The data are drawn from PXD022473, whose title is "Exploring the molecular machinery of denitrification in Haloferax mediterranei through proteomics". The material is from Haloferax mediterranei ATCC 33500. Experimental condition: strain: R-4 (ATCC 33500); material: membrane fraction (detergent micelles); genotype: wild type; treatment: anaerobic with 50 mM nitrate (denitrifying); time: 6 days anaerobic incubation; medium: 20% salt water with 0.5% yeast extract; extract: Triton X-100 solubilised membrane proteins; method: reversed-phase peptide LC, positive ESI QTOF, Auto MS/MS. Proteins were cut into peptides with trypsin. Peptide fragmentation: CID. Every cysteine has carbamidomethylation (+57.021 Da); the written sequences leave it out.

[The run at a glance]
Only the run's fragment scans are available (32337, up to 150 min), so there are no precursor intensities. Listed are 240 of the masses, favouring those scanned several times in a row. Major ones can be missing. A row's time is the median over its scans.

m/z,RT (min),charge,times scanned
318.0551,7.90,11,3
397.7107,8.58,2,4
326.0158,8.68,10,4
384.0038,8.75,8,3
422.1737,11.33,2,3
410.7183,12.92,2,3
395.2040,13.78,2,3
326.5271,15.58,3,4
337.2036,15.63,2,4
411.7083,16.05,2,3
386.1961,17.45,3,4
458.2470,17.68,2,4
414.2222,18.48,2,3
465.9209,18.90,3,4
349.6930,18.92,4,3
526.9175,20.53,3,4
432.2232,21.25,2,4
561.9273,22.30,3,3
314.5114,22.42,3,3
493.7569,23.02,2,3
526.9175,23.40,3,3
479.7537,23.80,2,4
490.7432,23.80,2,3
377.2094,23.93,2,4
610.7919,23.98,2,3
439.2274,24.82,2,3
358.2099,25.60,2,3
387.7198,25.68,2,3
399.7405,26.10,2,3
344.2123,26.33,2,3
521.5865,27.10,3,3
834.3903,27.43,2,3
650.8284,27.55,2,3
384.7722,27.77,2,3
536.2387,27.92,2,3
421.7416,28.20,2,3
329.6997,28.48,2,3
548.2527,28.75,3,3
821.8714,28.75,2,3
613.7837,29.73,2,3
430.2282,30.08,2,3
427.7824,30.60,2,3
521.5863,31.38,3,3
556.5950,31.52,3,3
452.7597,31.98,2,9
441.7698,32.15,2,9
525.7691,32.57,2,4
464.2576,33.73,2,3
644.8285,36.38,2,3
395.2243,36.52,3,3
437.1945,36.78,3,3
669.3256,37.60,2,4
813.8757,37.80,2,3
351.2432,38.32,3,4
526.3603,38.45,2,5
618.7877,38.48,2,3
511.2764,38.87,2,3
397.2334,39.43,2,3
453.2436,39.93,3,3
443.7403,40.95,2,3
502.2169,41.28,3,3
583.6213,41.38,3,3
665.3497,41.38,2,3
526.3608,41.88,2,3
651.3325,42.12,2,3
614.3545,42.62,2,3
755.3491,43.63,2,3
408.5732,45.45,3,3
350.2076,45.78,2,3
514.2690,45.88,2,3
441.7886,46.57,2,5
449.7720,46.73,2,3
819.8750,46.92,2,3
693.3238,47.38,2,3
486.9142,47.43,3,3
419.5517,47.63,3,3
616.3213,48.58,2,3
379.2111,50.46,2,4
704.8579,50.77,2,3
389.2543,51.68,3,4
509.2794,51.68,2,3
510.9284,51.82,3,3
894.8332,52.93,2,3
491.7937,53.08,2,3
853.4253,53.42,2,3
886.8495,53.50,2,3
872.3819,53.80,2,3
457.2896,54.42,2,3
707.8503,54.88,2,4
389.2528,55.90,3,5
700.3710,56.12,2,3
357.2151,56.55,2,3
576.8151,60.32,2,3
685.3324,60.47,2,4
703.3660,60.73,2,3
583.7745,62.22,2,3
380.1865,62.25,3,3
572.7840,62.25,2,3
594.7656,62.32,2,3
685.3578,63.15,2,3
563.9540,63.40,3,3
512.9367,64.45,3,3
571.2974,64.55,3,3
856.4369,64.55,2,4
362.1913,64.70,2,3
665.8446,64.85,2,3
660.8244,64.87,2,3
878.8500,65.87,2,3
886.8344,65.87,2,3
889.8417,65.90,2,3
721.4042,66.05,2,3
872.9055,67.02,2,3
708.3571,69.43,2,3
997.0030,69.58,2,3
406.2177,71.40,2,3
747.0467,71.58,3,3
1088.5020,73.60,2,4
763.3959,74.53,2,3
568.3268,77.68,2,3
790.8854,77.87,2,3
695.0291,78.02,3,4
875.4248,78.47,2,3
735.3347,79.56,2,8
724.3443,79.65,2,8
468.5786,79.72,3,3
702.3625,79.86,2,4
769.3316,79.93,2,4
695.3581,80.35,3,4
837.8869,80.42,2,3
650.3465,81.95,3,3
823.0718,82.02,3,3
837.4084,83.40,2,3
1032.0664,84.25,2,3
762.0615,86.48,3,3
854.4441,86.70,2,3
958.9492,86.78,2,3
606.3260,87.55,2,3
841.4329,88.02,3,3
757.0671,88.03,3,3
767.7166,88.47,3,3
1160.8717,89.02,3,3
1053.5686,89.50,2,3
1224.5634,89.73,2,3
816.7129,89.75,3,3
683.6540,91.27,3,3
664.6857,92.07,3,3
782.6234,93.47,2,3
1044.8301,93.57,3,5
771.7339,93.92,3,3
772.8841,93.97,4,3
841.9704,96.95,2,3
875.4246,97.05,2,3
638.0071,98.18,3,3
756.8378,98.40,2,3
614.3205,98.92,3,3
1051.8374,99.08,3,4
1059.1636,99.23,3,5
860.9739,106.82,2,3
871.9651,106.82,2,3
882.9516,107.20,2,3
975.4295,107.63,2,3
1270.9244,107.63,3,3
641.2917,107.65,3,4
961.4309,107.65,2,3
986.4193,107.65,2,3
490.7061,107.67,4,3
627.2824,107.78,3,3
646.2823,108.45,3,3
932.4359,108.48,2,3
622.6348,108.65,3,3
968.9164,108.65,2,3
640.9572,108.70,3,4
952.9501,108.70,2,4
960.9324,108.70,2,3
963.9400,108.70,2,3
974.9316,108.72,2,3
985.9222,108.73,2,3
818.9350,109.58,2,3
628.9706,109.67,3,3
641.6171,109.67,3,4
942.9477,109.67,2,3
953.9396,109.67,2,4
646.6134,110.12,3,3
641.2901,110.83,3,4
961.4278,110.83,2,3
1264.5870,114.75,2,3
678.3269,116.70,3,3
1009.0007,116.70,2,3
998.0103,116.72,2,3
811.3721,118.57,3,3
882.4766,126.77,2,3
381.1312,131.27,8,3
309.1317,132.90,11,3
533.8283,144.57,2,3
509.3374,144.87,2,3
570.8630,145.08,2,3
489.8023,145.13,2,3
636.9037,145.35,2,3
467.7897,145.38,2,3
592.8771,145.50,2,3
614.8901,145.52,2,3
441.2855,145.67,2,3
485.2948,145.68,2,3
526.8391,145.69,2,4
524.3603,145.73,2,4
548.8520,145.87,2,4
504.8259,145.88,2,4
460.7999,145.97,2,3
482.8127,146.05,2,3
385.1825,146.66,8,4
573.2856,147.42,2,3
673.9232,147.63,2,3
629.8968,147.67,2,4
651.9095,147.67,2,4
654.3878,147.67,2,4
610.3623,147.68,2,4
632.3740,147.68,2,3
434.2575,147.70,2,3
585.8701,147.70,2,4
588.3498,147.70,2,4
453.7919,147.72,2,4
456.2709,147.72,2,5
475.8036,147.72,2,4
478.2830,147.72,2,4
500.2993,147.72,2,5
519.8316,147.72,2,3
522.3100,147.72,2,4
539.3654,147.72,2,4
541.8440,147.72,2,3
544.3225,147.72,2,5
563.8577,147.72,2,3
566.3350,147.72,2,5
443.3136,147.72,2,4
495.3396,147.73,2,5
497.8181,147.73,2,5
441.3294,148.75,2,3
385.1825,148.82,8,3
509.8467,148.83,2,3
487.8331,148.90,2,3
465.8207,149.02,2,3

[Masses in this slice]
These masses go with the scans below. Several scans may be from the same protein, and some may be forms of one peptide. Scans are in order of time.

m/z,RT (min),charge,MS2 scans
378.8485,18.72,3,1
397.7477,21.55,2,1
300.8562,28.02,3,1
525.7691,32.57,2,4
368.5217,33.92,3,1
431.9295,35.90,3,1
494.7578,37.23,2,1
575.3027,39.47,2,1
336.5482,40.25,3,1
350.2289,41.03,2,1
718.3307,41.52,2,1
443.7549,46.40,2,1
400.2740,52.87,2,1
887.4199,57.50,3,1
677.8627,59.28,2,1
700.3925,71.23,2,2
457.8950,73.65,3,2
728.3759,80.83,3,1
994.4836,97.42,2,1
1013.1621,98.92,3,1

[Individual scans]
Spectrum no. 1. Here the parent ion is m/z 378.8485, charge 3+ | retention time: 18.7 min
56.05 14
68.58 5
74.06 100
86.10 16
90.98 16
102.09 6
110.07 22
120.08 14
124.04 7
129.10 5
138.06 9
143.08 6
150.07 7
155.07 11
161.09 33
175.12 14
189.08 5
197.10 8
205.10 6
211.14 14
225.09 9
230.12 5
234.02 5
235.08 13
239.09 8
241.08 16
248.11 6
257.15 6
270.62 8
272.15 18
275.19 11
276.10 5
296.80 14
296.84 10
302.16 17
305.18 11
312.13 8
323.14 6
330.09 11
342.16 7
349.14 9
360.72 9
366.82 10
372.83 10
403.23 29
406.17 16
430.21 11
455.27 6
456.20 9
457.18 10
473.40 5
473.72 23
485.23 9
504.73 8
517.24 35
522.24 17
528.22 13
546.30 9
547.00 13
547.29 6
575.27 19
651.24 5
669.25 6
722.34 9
Peptide candidates:
1. TSSHFGDEVR (90%)
Protein: Uncharacterized protein (HFX_2239, I3R6R7)
Peak labels: 74.06 [a1]; 517.24 [y9²⁺]; 161.09 [a2]; 403.23 [y3]; 473.72 [y8²⁺]; 110.07 [Imm-H]; 575.27 [y5]; 120.08 [Imm-F]; 175.12 [y1]; 430.21 [y7²⁺]; 372.83 [prec-H2O³⁺]; 722.34 [y6]; 257.15 [y2-NH3]; 189.08 [b2]

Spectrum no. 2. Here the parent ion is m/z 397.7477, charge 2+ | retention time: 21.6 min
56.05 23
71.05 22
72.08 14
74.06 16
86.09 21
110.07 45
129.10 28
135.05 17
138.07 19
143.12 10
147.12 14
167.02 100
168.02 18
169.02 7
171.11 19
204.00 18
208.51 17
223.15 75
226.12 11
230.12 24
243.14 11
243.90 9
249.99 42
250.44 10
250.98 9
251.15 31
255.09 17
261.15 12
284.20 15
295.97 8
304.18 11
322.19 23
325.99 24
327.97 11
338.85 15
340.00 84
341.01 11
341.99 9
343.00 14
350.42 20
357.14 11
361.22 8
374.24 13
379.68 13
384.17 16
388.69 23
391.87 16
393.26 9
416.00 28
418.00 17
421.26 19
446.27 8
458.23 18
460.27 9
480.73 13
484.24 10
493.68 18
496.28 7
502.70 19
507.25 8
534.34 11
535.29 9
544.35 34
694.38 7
Peptide candidates:
1. HIAVLNK (98%)
Protein: Uncharacterized protein (HFX_2239, I3R6R7)
Peak labels: 223.15 [a2]; 110.07 [Imm-H]; 544.35 [y5]; 251.15 [b2]; 129.10 [y1-H2O]; 322.19 [b3]; 86.09 [Imm-L/I]; 421.26 [b4]; 147.12 [y1]; 72.08 [Imm-V]; 374.24 [y3]; 261.15 [y2]; 304.18 [b3-H2O]; 534.34 [b5]

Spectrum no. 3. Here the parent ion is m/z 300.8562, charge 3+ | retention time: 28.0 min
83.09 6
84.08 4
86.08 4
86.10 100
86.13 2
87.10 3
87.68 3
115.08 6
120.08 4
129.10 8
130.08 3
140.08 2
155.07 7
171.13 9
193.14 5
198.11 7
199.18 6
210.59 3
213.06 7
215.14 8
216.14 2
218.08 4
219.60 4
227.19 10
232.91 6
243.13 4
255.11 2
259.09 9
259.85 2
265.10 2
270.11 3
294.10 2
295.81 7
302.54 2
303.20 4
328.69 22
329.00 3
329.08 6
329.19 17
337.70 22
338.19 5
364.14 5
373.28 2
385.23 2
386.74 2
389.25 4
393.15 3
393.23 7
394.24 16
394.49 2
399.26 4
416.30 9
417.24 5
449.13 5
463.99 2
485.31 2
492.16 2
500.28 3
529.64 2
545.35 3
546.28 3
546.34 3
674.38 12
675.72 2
Peptide candidates:
1. LIEELRK (95%)
Protein: Transcriptional activator GvpE (gvpE, Q02230)
Peak labels: 86.10 [Imm-L/I]; 328.69 [y5-H2O²⁺]; 337.70 [y5²⁺]; 329.19 [y5-NH3²⁺]; 394.24 [y6²⁺]; 674.38 [y5]; 259.09 [EE internal]; 416.30 [y3]; 199.18 [a2]; 84.08 [Imm-K-NH3]; 545.35 [y4]; 130.08 [y1-NH3]; 87.10 [Imm-L/I isotope]; 385.23 [y6-H2O²⁺]

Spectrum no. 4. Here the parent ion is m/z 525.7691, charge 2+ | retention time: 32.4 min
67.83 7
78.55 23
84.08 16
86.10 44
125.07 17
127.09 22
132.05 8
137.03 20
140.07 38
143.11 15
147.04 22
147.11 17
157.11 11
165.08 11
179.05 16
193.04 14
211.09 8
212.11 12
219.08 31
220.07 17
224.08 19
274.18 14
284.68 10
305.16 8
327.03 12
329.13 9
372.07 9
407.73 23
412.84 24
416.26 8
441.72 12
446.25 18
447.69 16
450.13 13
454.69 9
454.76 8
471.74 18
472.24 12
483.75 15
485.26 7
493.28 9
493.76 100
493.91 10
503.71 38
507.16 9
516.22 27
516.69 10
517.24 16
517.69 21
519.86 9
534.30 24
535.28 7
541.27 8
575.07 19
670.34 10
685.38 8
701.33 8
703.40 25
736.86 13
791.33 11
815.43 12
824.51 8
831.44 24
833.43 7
Peptide candidates: unknown

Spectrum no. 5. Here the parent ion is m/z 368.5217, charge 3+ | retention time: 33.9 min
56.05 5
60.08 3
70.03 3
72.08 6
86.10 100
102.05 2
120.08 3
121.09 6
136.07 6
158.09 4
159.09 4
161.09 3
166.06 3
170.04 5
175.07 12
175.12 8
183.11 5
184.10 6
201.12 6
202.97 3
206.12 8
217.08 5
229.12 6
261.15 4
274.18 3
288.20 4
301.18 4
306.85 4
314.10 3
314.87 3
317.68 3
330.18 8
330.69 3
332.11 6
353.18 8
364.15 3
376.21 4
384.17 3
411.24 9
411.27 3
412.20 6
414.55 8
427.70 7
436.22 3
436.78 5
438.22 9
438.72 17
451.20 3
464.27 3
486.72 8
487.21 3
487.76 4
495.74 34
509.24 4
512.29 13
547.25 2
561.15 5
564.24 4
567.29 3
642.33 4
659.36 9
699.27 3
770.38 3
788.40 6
Peptide candidates:
1. LDSEFTHVR (99%)
Protein: Uncharacterized protein (HFX_2239, I3R6R7)
Peak labels: 86.10 [Imm-L/I]; 495.74 [y8²⁺]; 512.29 [y4]; 438.22 [y7²⁺]; 659.36 [y5]; 411.24 [y3]; 206.12 [y3²⁺]; 330.18 [y5²⁺]; 486.72 [y8-H2O²⁺]; 175.12 [y1]; 201.12 [a2]; 229.12 [b2]; 332.11 [DSE internal]; 72.08 [Imm-V]; 788.40 [y6]; 217.08 [SE internal]; 642.33 [y5-NH3]; 158.09 [y1-NH3]; 770.38 [y6-H2O]; 120.08 [Imm-F]; 487.21 [y8-NH3²⁺]; 274.18 [y2]; 364.15 [SEF internal]; 102.05 [Imm-E]

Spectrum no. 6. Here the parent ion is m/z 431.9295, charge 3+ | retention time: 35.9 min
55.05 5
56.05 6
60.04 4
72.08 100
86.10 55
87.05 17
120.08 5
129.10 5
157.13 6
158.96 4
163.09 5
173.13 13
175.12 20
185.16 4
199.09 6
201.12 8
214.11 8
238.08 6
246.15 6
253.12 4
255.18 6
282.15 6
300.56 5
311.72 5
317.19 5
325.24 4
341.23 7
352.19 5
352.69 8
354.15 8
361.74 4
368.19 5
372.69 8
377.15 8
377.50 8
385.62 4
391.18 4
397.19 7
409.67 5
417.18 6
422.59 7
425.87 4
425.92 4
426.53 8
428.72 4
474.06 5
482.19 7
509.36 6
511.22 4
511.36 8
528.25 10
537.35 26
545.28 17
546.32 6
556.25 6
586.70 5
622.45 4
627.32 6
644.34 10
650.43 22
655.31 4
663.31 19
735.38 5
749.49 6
Peptide candidates:
1. AIRPVIVNNAAR (99%)
Protein: Quinohemoprotein alcohol dehydrogenase (qad, I3R9C4)
Peak labels: 72.08 [Imm-V]; 86.10 [Imm-L/I]; 537.35 [b5]; 650.43 [b6]; 175.12 [y1]; 545.28 [y5]; 87.05 [Imm-N]; 644.34 [y6]; 528.25 [y5-NH3]; 341.23 [b3]; 157.13 [a2]; 246.15 [y2]; 627.32 [y6-NH3]; 317.19 [y3]

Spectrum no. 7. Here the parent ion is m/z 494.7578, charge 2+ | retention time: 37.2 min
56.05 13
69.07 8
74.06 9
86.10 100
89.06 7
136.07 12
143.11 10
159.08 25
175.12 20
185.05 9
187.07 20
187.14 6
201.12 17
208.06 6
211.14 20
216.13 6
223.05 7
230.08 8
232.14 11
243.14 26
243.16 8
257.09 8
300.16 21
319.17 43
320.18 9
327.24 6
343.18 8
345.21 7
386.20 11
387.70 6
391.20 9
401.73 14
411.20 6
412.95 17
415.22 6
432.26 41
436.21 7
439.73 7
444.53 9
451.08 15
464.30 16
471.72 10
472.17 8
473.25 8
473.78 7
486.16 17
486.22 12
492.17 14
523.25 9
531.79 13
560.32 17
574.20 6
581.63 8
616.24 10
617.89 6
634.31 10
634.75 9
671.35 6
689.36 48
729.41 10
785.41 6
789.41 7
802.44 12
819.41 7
Peptide candidates:
1. DAIEQLSGR (99%)
Protein: Gas vesicle protein K (gvpK, Q02236)
Peak labels: 86.10 [Imm-L/I]; 689.36 [y6]; 319.17 [y3]; 432.26 [y4]; 243.14 [IE internal]; 159.08 [a2]; 300.16 [b3]; 175.12 [y1]; 187.07 [b2]; 560.32 [y5]; 401.73 [y7²⁺]; 802.44 [y7]; 232.14 [y2]; 411.20 [b4-H2O]; 671.35 [y6-H2O]; 785.41 [y7-NH3]

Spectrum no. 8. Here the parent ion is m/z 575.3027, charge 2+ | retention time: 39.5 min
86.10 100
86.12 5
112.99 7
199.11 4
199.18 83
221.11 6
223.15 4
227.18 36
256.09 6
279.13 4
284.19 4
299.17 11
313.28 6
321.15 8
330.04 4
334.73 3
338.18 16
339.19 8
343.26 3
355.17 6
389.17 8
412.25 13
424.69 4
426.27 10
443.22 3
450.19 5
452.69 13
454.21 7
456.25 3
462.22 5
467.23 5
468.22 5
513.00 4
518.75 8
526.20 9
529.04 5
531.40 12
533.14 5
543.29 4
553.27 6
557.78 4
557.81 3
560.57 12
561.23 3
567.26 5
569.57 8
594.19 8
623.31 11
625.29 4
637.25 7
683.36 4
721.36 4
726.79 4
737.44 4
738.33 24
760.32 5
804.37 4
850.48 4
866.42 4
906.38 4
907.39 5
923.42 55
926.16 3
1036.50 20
Peptide candidates:
1. ILGQDGVEYR (90%)
Protein: Uncharacterized protein (HFX_2239, I3R6R7)
Peak labels: 86.10 [Imm-L/I]; 199.18 [a2]; 923.42 [y8]; 227.18 [b2]; 738.33 [y6]; 1036.50 [y9]; 338.18 [y2]; 412.25 [b4]; 623.31 [y5]; 299.17 [LGQ internal]; 321.15 [y2-NH3]; 518.75 [y9²⁺]; 467.23 [y3]; 450.19 [y3-NH3]; 462.22 [y8²⁺]; 284.19 [b3]; 866.42 [y7]; 424.69 [y7-H2O²⁺]; 683.36 [b7]; 906.38 [y8-NH3]

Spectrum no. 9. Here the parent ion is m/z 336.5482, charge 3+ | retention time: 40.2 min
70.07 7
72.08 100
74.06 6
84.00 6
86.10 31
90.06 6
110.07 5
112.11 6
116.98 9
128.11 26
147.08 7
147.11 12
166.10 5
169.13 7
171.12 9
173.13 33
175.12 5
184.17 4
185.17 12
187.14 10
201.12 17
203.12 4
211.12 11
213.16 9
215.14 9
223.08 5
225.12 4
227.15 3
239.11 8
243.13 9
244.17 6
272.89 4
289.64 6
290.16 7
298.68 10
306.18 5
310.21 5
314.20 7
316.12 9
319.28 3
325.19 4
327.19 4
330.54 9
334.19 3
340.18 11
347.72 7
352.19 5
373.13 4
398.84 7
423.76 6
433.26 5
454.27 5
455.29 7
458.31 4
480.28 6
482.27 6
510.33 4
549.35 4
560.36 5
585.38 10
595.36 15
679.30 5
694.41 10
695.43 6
Peptide candidates:
1. VTLVLTHPK (98%)
Protein: Transcription regulator (HFX_0165, I3R0Z6)
Peak labels: 72.08 [Imm-V]; 173.13 [a2]; 86.10 [Imm-L/I]; 201.12 [b2]; 595.36 [y5]; 147.11 [y1]; 187.14 [TL-CO internal]; 694.41 [y6]; 215.14 [TL internal]; 330.54 [prec-H2O³⁺]; 213.16 [LV internal]; 347.72 [y6²⁺]; 314.20 [b3]; 70.07 [Imm-P]; 74.06 [y1²⁺]; 244.17 [y2]; 482.27 [y4]; 110.07 [Imm-H]; 352.19 [LTH internal]

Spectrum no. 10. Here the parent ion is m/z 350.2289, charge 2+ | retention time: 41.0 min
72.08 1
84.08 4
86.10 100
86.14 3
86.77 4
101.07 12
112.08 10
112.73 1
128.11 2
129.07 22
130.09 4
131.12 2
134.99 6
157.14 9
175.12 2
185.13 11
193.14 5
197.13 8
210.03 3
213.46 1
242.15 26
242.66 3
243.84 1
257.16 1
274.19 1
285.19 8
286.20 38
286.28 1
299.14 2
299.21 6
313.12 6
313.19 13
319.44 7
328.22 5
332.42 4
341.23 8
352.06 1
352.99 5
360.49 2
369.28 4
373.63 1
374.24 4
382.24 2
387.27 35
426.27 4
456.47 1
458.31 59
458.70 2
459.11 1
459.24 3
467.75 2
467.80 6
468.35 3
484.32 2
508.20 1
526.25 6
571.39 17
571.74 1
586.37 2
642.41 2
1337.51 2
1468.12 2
Peptide candidates:
1. GALALVR (99%)
Protein: Transcription regulator (HFX_0165, I3R0Z6)
Peak labels: 86.10 [Imm-L/I]; 458.31 [y4]; 286.20 [y5²⁺]; 387.27 [y3]; 242.15 [b3]; 129.07 [b2]; 571.39 [y5]; 313.19 [b4]; 101.07 [a2]; 185.13 [AL internal]; 341.23 [prec-H2O²⁺]; 426.27 [b5]; 175.12 [y1]; 274.19 [y2]; 257.16 [y2-NH3]

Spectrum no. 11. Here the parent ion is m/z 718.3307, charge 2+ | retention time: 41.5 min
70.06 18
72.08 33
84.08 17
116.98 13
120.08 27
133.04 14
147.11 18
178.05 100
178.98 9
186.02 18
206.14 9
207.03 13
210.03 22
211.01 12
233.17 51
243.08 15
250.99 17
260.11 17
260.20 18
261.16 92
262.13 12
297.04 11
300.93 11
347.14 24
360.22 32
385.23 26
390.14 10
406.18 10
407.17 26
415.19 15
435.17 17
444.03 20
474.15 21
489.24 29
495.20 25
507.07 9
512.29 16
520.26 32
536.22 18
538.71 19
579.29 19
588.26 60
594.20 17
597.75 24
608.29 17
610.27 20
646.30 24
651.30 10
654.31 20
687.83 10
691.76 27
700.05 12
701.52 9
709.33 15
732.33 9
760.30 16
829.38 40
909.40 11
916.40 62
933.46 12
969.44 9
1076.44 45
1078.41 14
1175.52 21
Peptide candidates:
1. LFVCSPNEEANR (90%)
Protein: Uncharacterized protein (HFX_2239, I3R6R7)
Peak labels: 261.16 [b2]; 916.40 [y8]; 588.26 [y10²⁺]; 233.17 [a2]; 1076.44 [y9]; 829.38 [y7]; 72.08 [Imm-V]; 360.22 [b3]; 520.26 [b4]; 489.24 [y4]; 120.08 [Imm-F]; 347.14 [VCS internal]; 1175.52 [y10]; 70.06 [Imm-P]; 260.11 [VC internal]; 709.33 [prec-H2O²⁺]; 415.19 [y7²⁺]; 406.18 [y7-H2O²⁺]; 732.33 [y6]

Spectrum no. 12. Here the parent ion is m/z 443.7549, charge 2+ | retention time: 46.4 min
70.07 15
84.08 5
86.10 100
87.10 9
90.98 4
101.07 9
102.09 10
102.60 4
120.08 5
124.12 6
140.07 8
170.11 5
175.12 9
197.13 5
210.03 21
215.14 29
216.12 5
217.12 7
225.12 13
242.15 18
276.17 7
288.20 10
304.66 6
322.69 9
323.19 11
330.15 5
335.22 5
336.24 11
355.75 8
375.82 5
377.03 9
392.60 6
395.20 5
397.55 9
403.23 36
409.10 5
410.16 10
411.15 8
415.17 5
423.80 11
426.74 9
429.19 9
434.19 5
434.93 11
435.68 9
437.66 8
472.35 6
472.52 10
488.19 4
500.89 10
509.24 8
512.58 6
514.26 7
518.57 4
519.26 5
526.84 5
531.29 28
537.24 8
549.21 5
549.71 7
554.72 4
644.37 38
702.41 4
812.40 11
Peptide candidates:
1. ELLQDIR (98%)
Protein: Transcriptional activator GvpE (gvpE, Q02230)
Peak labels: 86.10 [Imm-L/I]; 644.37 [y5]; 403.23 [y3]; 215.14 [a2]; 531.29 [y4]; 225.12 [b2-H2O]; 288.20 [y2]; 322.69 [y5²⁺]; 175.12 [y1]; 101.07 [Imm-Q]; 87.10 [Imm-L/I isotope]; 514.26 [y4-NH3]

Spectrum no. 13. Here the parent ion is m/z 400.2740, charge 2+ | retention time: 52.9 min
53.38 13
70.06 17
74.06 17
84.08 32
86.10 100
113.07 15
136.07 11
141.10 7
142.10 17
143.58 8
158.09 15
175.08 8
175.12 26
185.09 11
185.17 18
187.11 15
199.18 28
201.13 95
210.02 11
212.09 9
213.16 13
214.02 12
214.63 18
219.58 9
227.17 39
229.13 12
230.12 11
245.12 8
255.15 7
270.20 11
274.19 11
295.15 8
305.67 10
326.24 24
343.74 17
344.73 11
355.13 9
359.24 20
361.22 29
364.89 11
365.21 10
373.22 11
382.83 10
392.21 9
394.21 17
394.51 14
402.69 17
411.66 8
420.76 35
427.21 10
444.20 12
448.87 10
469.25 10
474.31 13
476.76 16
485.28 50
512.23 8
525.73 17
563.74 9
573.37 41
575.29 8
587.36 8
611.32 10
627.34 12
Peptide candidates:
1. IIVLSVR (50%)
2. ILVLVSR (45%)
Different peptides fit this precursor.
Protein: ABC-type Fe(III)-siderophore transport system, permease component (fhuC, I3R3M5), if the peptide is right
Peak labels for the first candidate: 86.10 [Imm-L/I]; 573.37 [y5]; 227.17 [b2]; 361.22 [y3]; 199.18 [a2]; 175.12 [y1]; 326.24 [b3]; 343.74 [y6²⁺]; 474.31 [y4]; 274.19 [y2]

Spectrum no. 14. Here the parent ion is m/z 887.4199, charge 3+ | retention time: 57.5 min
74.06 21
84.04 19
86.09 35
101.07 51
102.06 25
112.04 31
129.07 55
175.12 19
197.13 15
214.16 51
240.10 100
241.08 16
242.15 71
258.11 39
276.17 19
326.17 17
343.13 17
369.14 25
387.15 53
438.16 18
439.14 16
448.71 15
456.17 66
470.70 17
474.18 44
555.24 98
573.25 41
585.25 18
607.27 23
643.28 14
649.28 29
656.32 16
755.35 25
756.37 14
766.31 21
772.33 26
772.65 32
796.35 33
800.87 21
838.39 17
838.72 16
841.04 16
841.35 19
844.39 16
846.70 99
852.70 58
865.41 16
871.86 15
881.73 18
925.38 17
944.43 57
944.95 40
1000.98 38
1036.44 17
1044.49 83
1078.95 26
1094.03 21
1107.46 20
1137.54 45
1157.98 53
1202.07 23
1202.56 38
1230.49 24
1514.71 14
Peptide candidates:
1. [+42.0106]-SQESVSLSAESIQQQAQTESTDHK (90%)
Protein: Glycine zipper-like domain-containing protein (HFX_2762, I3R879)
Peak labels: 240.10 [b2-H2O]; 555.24 [b5-H2O]; 1044.49 [y19²⁺]; 242.15 [IQ internal]; 456.17 [b4-H2O]; 944.43 [y17²⁺]; 387.15 [b3]; 101.07 [Imm-Q]; 214.16 [IQ-CO internal]; 1137.54 [y21²⁺]; 474.18 [b4]; 573.25 [b5]; 258.11 [b2]; 1202.56 [y22²⁺ isotope]; 1000.98 [y18²⁺]; 86.09 [Imm-L/I]; 369.14 [b3-H2O]; 755.35 [b7-H2O]; 102.06 [a1]; 1202.07 [y22²⁺]; 1094.03 [y20²⁺]; 74.06 [y1²⁺]; 800.87 [y14²⁺]; 84.04 [Imm-E-H2O]; 881.73 [prec-NH3³⁺]; 865.41 [y15²⁺]; 844.39 [y23³⁺]; 241.08 [b2-NH3]

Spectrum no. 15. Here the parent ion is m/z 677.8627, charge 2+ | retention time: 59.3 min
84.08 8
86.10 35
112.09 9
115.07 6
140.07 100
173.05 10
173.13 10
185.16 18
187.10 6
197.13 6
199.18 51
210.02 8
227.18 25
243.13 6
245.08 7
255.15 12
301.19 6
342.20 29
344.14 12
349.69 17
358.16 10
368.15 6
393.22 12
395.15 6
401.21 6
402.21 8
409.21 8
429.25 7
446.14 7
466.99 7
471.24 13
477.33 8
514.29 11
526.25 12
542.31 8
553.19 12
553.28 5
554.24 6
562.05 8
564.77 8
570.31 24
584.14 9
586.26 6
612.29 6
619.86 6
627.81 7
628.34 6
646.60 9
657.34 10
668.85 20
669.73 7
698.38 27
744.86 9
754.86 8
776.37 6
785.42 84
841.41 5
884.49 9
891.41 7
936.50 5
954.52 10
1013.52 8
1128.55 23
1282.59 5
Peptide candidates:
1. LLDEVSPSLPER (99%)
Protein: Transcription regulator (HFX_0165, I3R0Z6)
Peak labels: 785.42 [y7]; 199.18 [a2]; 86.10 [Imm-L/I]; 342.20 [b3]; 698.38 [y6]; 227.18 [b2]; 570.31 [b5]; 1128.55 [y10]; 668.85 [prec-H2O²⁺]; 349.69 [y6²⁺]; 471.24 [b4]; 393.22 [y7²⁺]; 344.14 [DEV internal]; 514.29 [y4]; 657.34 [b6]; 358.16 [LDE internal]; 954.52 [b9]; 884.49 [y8]; 112.09 [Imm-R-NH3]; 564.77 [y10²⁺]; 1013.52 [y9]; 245.08 [DE internal]; 401.21 [y3]; 936.50 [b9-H2O]

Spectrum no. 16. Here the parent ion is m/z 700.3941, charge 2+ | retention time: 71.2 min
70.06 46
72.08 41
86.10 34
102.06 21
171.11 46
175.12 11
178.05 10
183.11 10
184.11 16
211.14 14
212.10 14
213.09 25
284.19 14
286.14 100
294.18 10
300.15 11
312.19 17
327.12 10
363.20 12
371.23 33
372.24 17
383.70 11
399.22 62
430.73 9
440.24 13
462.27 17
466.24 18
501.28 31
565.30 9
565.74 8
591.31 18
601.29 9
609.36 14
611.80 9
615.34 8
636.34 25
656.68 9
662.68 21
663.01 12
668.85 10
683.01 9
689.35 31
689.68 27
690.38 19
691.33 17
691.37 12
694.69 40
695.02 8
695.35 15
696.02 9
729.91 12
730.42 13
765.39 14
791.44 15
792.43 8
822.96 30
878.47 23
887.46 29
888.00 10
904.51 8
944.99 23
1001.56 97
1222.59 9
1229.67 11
Peptide candidates:
1. VADLPLTVESVTR (99%)
Protein: Enolase (HFX_2343, I3R720)
Peak labels: 286.14 [b3]; 1001.56 [y9]; 399.22 [b4]; 171.11 [b2]; 70.06 [Imm-P]; 72.08 [Imm-V]; 86.10 [Imm-L/I]; 371.23 [a4]; 501.28 [y9²⁺]; 102.06 [Imm-E]; 690.38 [y6]; 591.31 [y5]; 462.27 [y4]; 312.19 [PLT internal]; 211.14 [LP internal]; 609.36 [b6]; 1229.67 [y11]; 300.15 [ADL internal]; 175.12 [y1]; 294.18 [PLT-H2O internal]; 904.51 [y8]; 615.34 [y11²⁺]

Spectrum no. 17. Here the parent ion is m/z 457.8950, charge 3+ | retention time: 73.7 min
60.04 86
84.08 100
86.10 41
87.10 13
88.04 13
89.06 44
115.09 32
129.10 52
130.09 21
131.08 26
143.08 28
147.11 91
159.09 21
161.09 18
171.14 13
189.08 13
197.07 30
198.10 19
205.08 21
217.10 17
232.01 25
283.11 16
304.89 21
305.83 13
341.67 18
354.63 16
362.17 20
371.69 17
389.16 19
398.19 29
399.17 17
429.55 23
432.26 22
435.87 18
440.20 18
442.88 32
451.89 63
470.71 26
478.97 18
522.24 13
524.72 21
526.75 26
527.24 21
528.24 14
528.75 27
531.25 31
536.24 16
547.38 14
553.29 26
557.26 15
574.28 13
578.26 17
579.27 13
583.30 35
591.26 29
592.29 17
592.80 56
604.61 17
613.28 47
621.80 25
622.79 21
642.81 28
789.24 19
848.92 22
Peptide candidates: unidentified

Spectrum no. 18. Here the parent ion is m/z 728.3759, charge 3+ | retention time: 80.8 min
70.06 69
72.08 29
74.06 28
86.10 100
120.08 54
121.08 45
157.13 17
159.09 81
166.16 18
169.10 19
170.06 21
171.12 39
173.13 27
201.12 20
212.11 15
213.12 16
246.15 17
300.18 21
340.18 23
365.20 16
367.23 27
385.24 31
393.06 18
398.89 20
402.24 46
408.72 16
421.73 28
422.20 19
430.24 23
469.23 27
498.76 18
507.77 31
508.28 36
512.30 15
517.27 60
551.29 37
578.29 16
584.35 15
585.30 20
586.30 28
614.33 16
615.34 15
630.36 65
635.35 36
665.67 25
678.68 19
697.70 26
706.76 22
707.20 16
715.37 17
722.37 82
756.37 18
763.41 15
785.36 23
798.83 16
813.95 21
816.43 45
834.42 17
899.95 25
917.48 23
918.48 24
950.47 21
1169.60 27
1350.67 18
Peptide candidates:
1. LGITPIKEDDSPTWIDLNR (90%)
Protein: Uncharacterized protein (HFX_2239, I3R6R7)
Peak labels: 86.10 [Imm-L/I]; 722.37 [prec-H2O³⁺]; 159.09 [Imm-W]; 70.06 [Imm-P]; 630.36 [y5]; 517.27 [y4]; 402.24 [y3]; 816.43 [y6]; 171.12 [b2]; 551.29 [y9²⁺]; 385.24 [b4]; 507.77 [y8²⁺]; 74.06 [Imm-T]; 367.23 [b4-H2O]; 1169.60 [b11]; 899.95 [y15²⁺]; 918.48 [y7 isotope]; 917.48 [y7]; 950.47 [y16²⁺]; 585.30 [b11²⁺]; 1350.67 [b13-NH3]; 498.76 [y8-H2O²⁺]; 408.72 [y6²⁺]

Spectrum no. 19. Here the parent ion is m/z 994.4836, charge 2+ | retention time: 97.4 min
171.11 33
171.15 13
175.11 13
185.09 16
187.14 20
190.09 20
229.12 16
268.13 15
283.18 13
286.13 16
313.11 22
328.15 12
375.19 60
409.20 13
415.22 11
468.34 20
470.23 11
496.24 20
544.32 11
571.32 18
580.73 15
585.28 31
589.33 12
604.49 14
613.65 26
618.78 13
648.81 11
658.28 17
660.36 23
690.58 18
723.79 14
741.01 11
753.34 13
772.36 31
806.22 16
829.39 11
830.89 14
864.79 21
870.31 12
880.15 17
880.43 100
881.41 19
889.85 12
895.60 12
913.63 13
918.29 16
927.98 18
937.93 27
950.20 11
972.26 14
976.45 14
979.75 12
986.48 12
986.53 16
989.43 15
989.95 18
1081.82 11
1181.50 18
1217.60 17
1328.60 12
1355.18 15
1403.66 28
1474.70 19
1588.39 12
Peptide candidates:
1. LDPTSAWDDDLVATLAER (90%)
Protein: Enolase (HFX_2343, I3R720)
Peak labels: 880.43 [y16²⁺]; 375.19 [y3]; 585.28 [b6]; 772.36 [y14-H2O²⁺]; 1403.66 [y12]; 937.93 [y17²⁺]; 660.36 [y6]; 496.24 [b5-H2O]; 1474.70 [y13]; 571.32 [y5-H2O]; 1217.60 [y11]; 229.12 [b2]; 409.20 [b4-H2O]; 175.11 [y1]; 753.34 [b7-H2O]; 589.33 [y5]; 1328.60 [b12]

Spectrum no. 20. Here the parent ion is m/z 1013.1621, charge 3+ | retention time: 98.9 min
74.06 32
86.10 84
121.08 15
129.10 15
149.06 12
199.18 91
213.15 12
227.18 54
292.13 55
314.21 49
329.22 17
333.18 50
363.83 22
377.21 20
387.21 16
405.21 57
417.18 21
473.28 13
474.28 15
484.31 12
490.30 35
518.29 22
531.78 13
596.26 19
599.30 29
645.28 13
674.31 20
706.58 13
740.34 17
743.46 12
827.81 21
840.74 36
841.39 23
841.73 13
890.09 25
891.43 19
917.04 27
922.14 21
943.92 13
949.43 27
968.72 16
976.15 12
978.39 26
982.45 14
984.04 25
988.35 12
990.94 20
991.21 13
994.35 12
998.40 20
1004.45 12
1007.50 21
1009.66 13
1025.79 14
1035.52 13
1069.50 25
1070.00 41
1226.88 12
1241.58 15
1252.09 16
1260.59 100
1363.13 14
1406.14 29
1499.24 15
Peptide candidates:
1. IISGFPDAVIEDPEFTDETRPLFDGEK (60%)
Protein: Enolase (HFX_2343, I3R720), if the peptide is right
Peak labels: 1260.59 [y22²⁺]; 199.18 [a2]; 86.10 [Imm-L/I]; 405.21 [ISGF internal]; 292.13 [SGF internal]; 227.18 [b2]; 333.18 [y3]; 314.21 [b3]; 1070.00 [y18²⁺ isotope]; 490.30 [a5]; 74.06 [Imm-T]; 1406.14 [y25²⁺]; 1069.50 [y18²⁺]; 518.29 [b5]; 417.18 [GFPD internal]; 129.10 [y1-H2O]; 531.78 [y9²⁺]; 1004.45 [y17-NH3²⁺]

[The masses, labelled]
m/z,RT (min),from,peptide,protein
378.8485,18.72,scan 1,TSSHFGDEVR,Uncharacterized protein (I3R6R7)
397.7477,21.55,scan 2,HIAVLNK,Uncharacterized protein (I3R6R7)
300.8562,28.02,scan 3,LIEELRK,gvpE
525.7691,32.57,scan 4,unlabelled,-
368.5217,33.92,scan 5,LDSEFTHVR,Uncharacterized protein (I3R6R7)
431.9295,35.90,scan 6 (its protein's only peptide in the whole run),AIRPVIVNNAAR,qad (rests on one peptide)
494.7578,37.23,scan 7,DAIEQLSGR,gvpK
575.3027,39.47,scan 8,ILGQDGVEYR,Uncharacterized protein (I3R6R7)
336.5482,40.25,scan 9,VTLVLTHPK,Transcription regulator (I3R0Z6)
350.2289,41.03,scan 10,GALALVR,Transcription regulator (I3R0Z6)
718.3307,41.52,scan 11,LFVCSPNEEANR,Uncharacterized protein (I3R6R7)
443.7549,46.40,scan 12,ELLQDIR,gvpE
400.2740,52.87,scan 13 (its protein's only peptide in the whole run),IIVLSVR (uncertain),"fhuC, if the peptide is right (rests on one peptide)"
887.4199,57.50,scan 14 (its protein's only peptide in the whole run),[+42.0106]-SQESVSLSAESIQQQAQTESTDHK,Glycine zipper-like domain-containing protein (I3R879) (rests on one peptide)
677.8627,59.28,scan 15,LLDEVSPSLPER,Transcription regulator (I3R0Z6)
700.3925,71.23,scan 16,VADLPLTVESVTR,Enolase (I3R720)
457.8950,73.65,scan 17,unlabelled,-
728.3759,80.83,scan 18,LGITPIKEDDSPTWIDLNR,Uncharacterized protein (I3R6R7)
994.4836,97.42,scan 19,LDPTSAWDDDLVATLAER,Enolase (I3R720)
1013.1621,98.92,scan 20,IISGFPDAVIEDPEFTDETRPLFDGEK (uncertain),"Enolase (I3R720), if the peptide is right"

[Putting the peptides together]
- Scans 1, 2, 5, 8, 11 and 18: 6 peptides of Uncharacterized protein (HFX_2239, I3R6R7). These scans cover residues 13-24, 36-45, 64-72, 77-86, 119-125 and 190-208 of its 286 residues.
- Scans 3 and 12: 2 peptides of Transcriptional activator GvpE (gvpE, Q02230). These scans cover residues 4-10 and 102-108 of its 192 residues.
- Scans 9, 10 and 15: 3 peptides of Transcription regulator (HFX_0165, I3R0Z6). These scans cover residues 69-75, 131-139 and 144-155 of its 170 residues.
- Scans 16 and 19: 2 peptides of Enolase (HFX_2343, I3R720). These scans cover residues 7-19 and 167-184 of its 351 residues. Scan 20 may belong here too.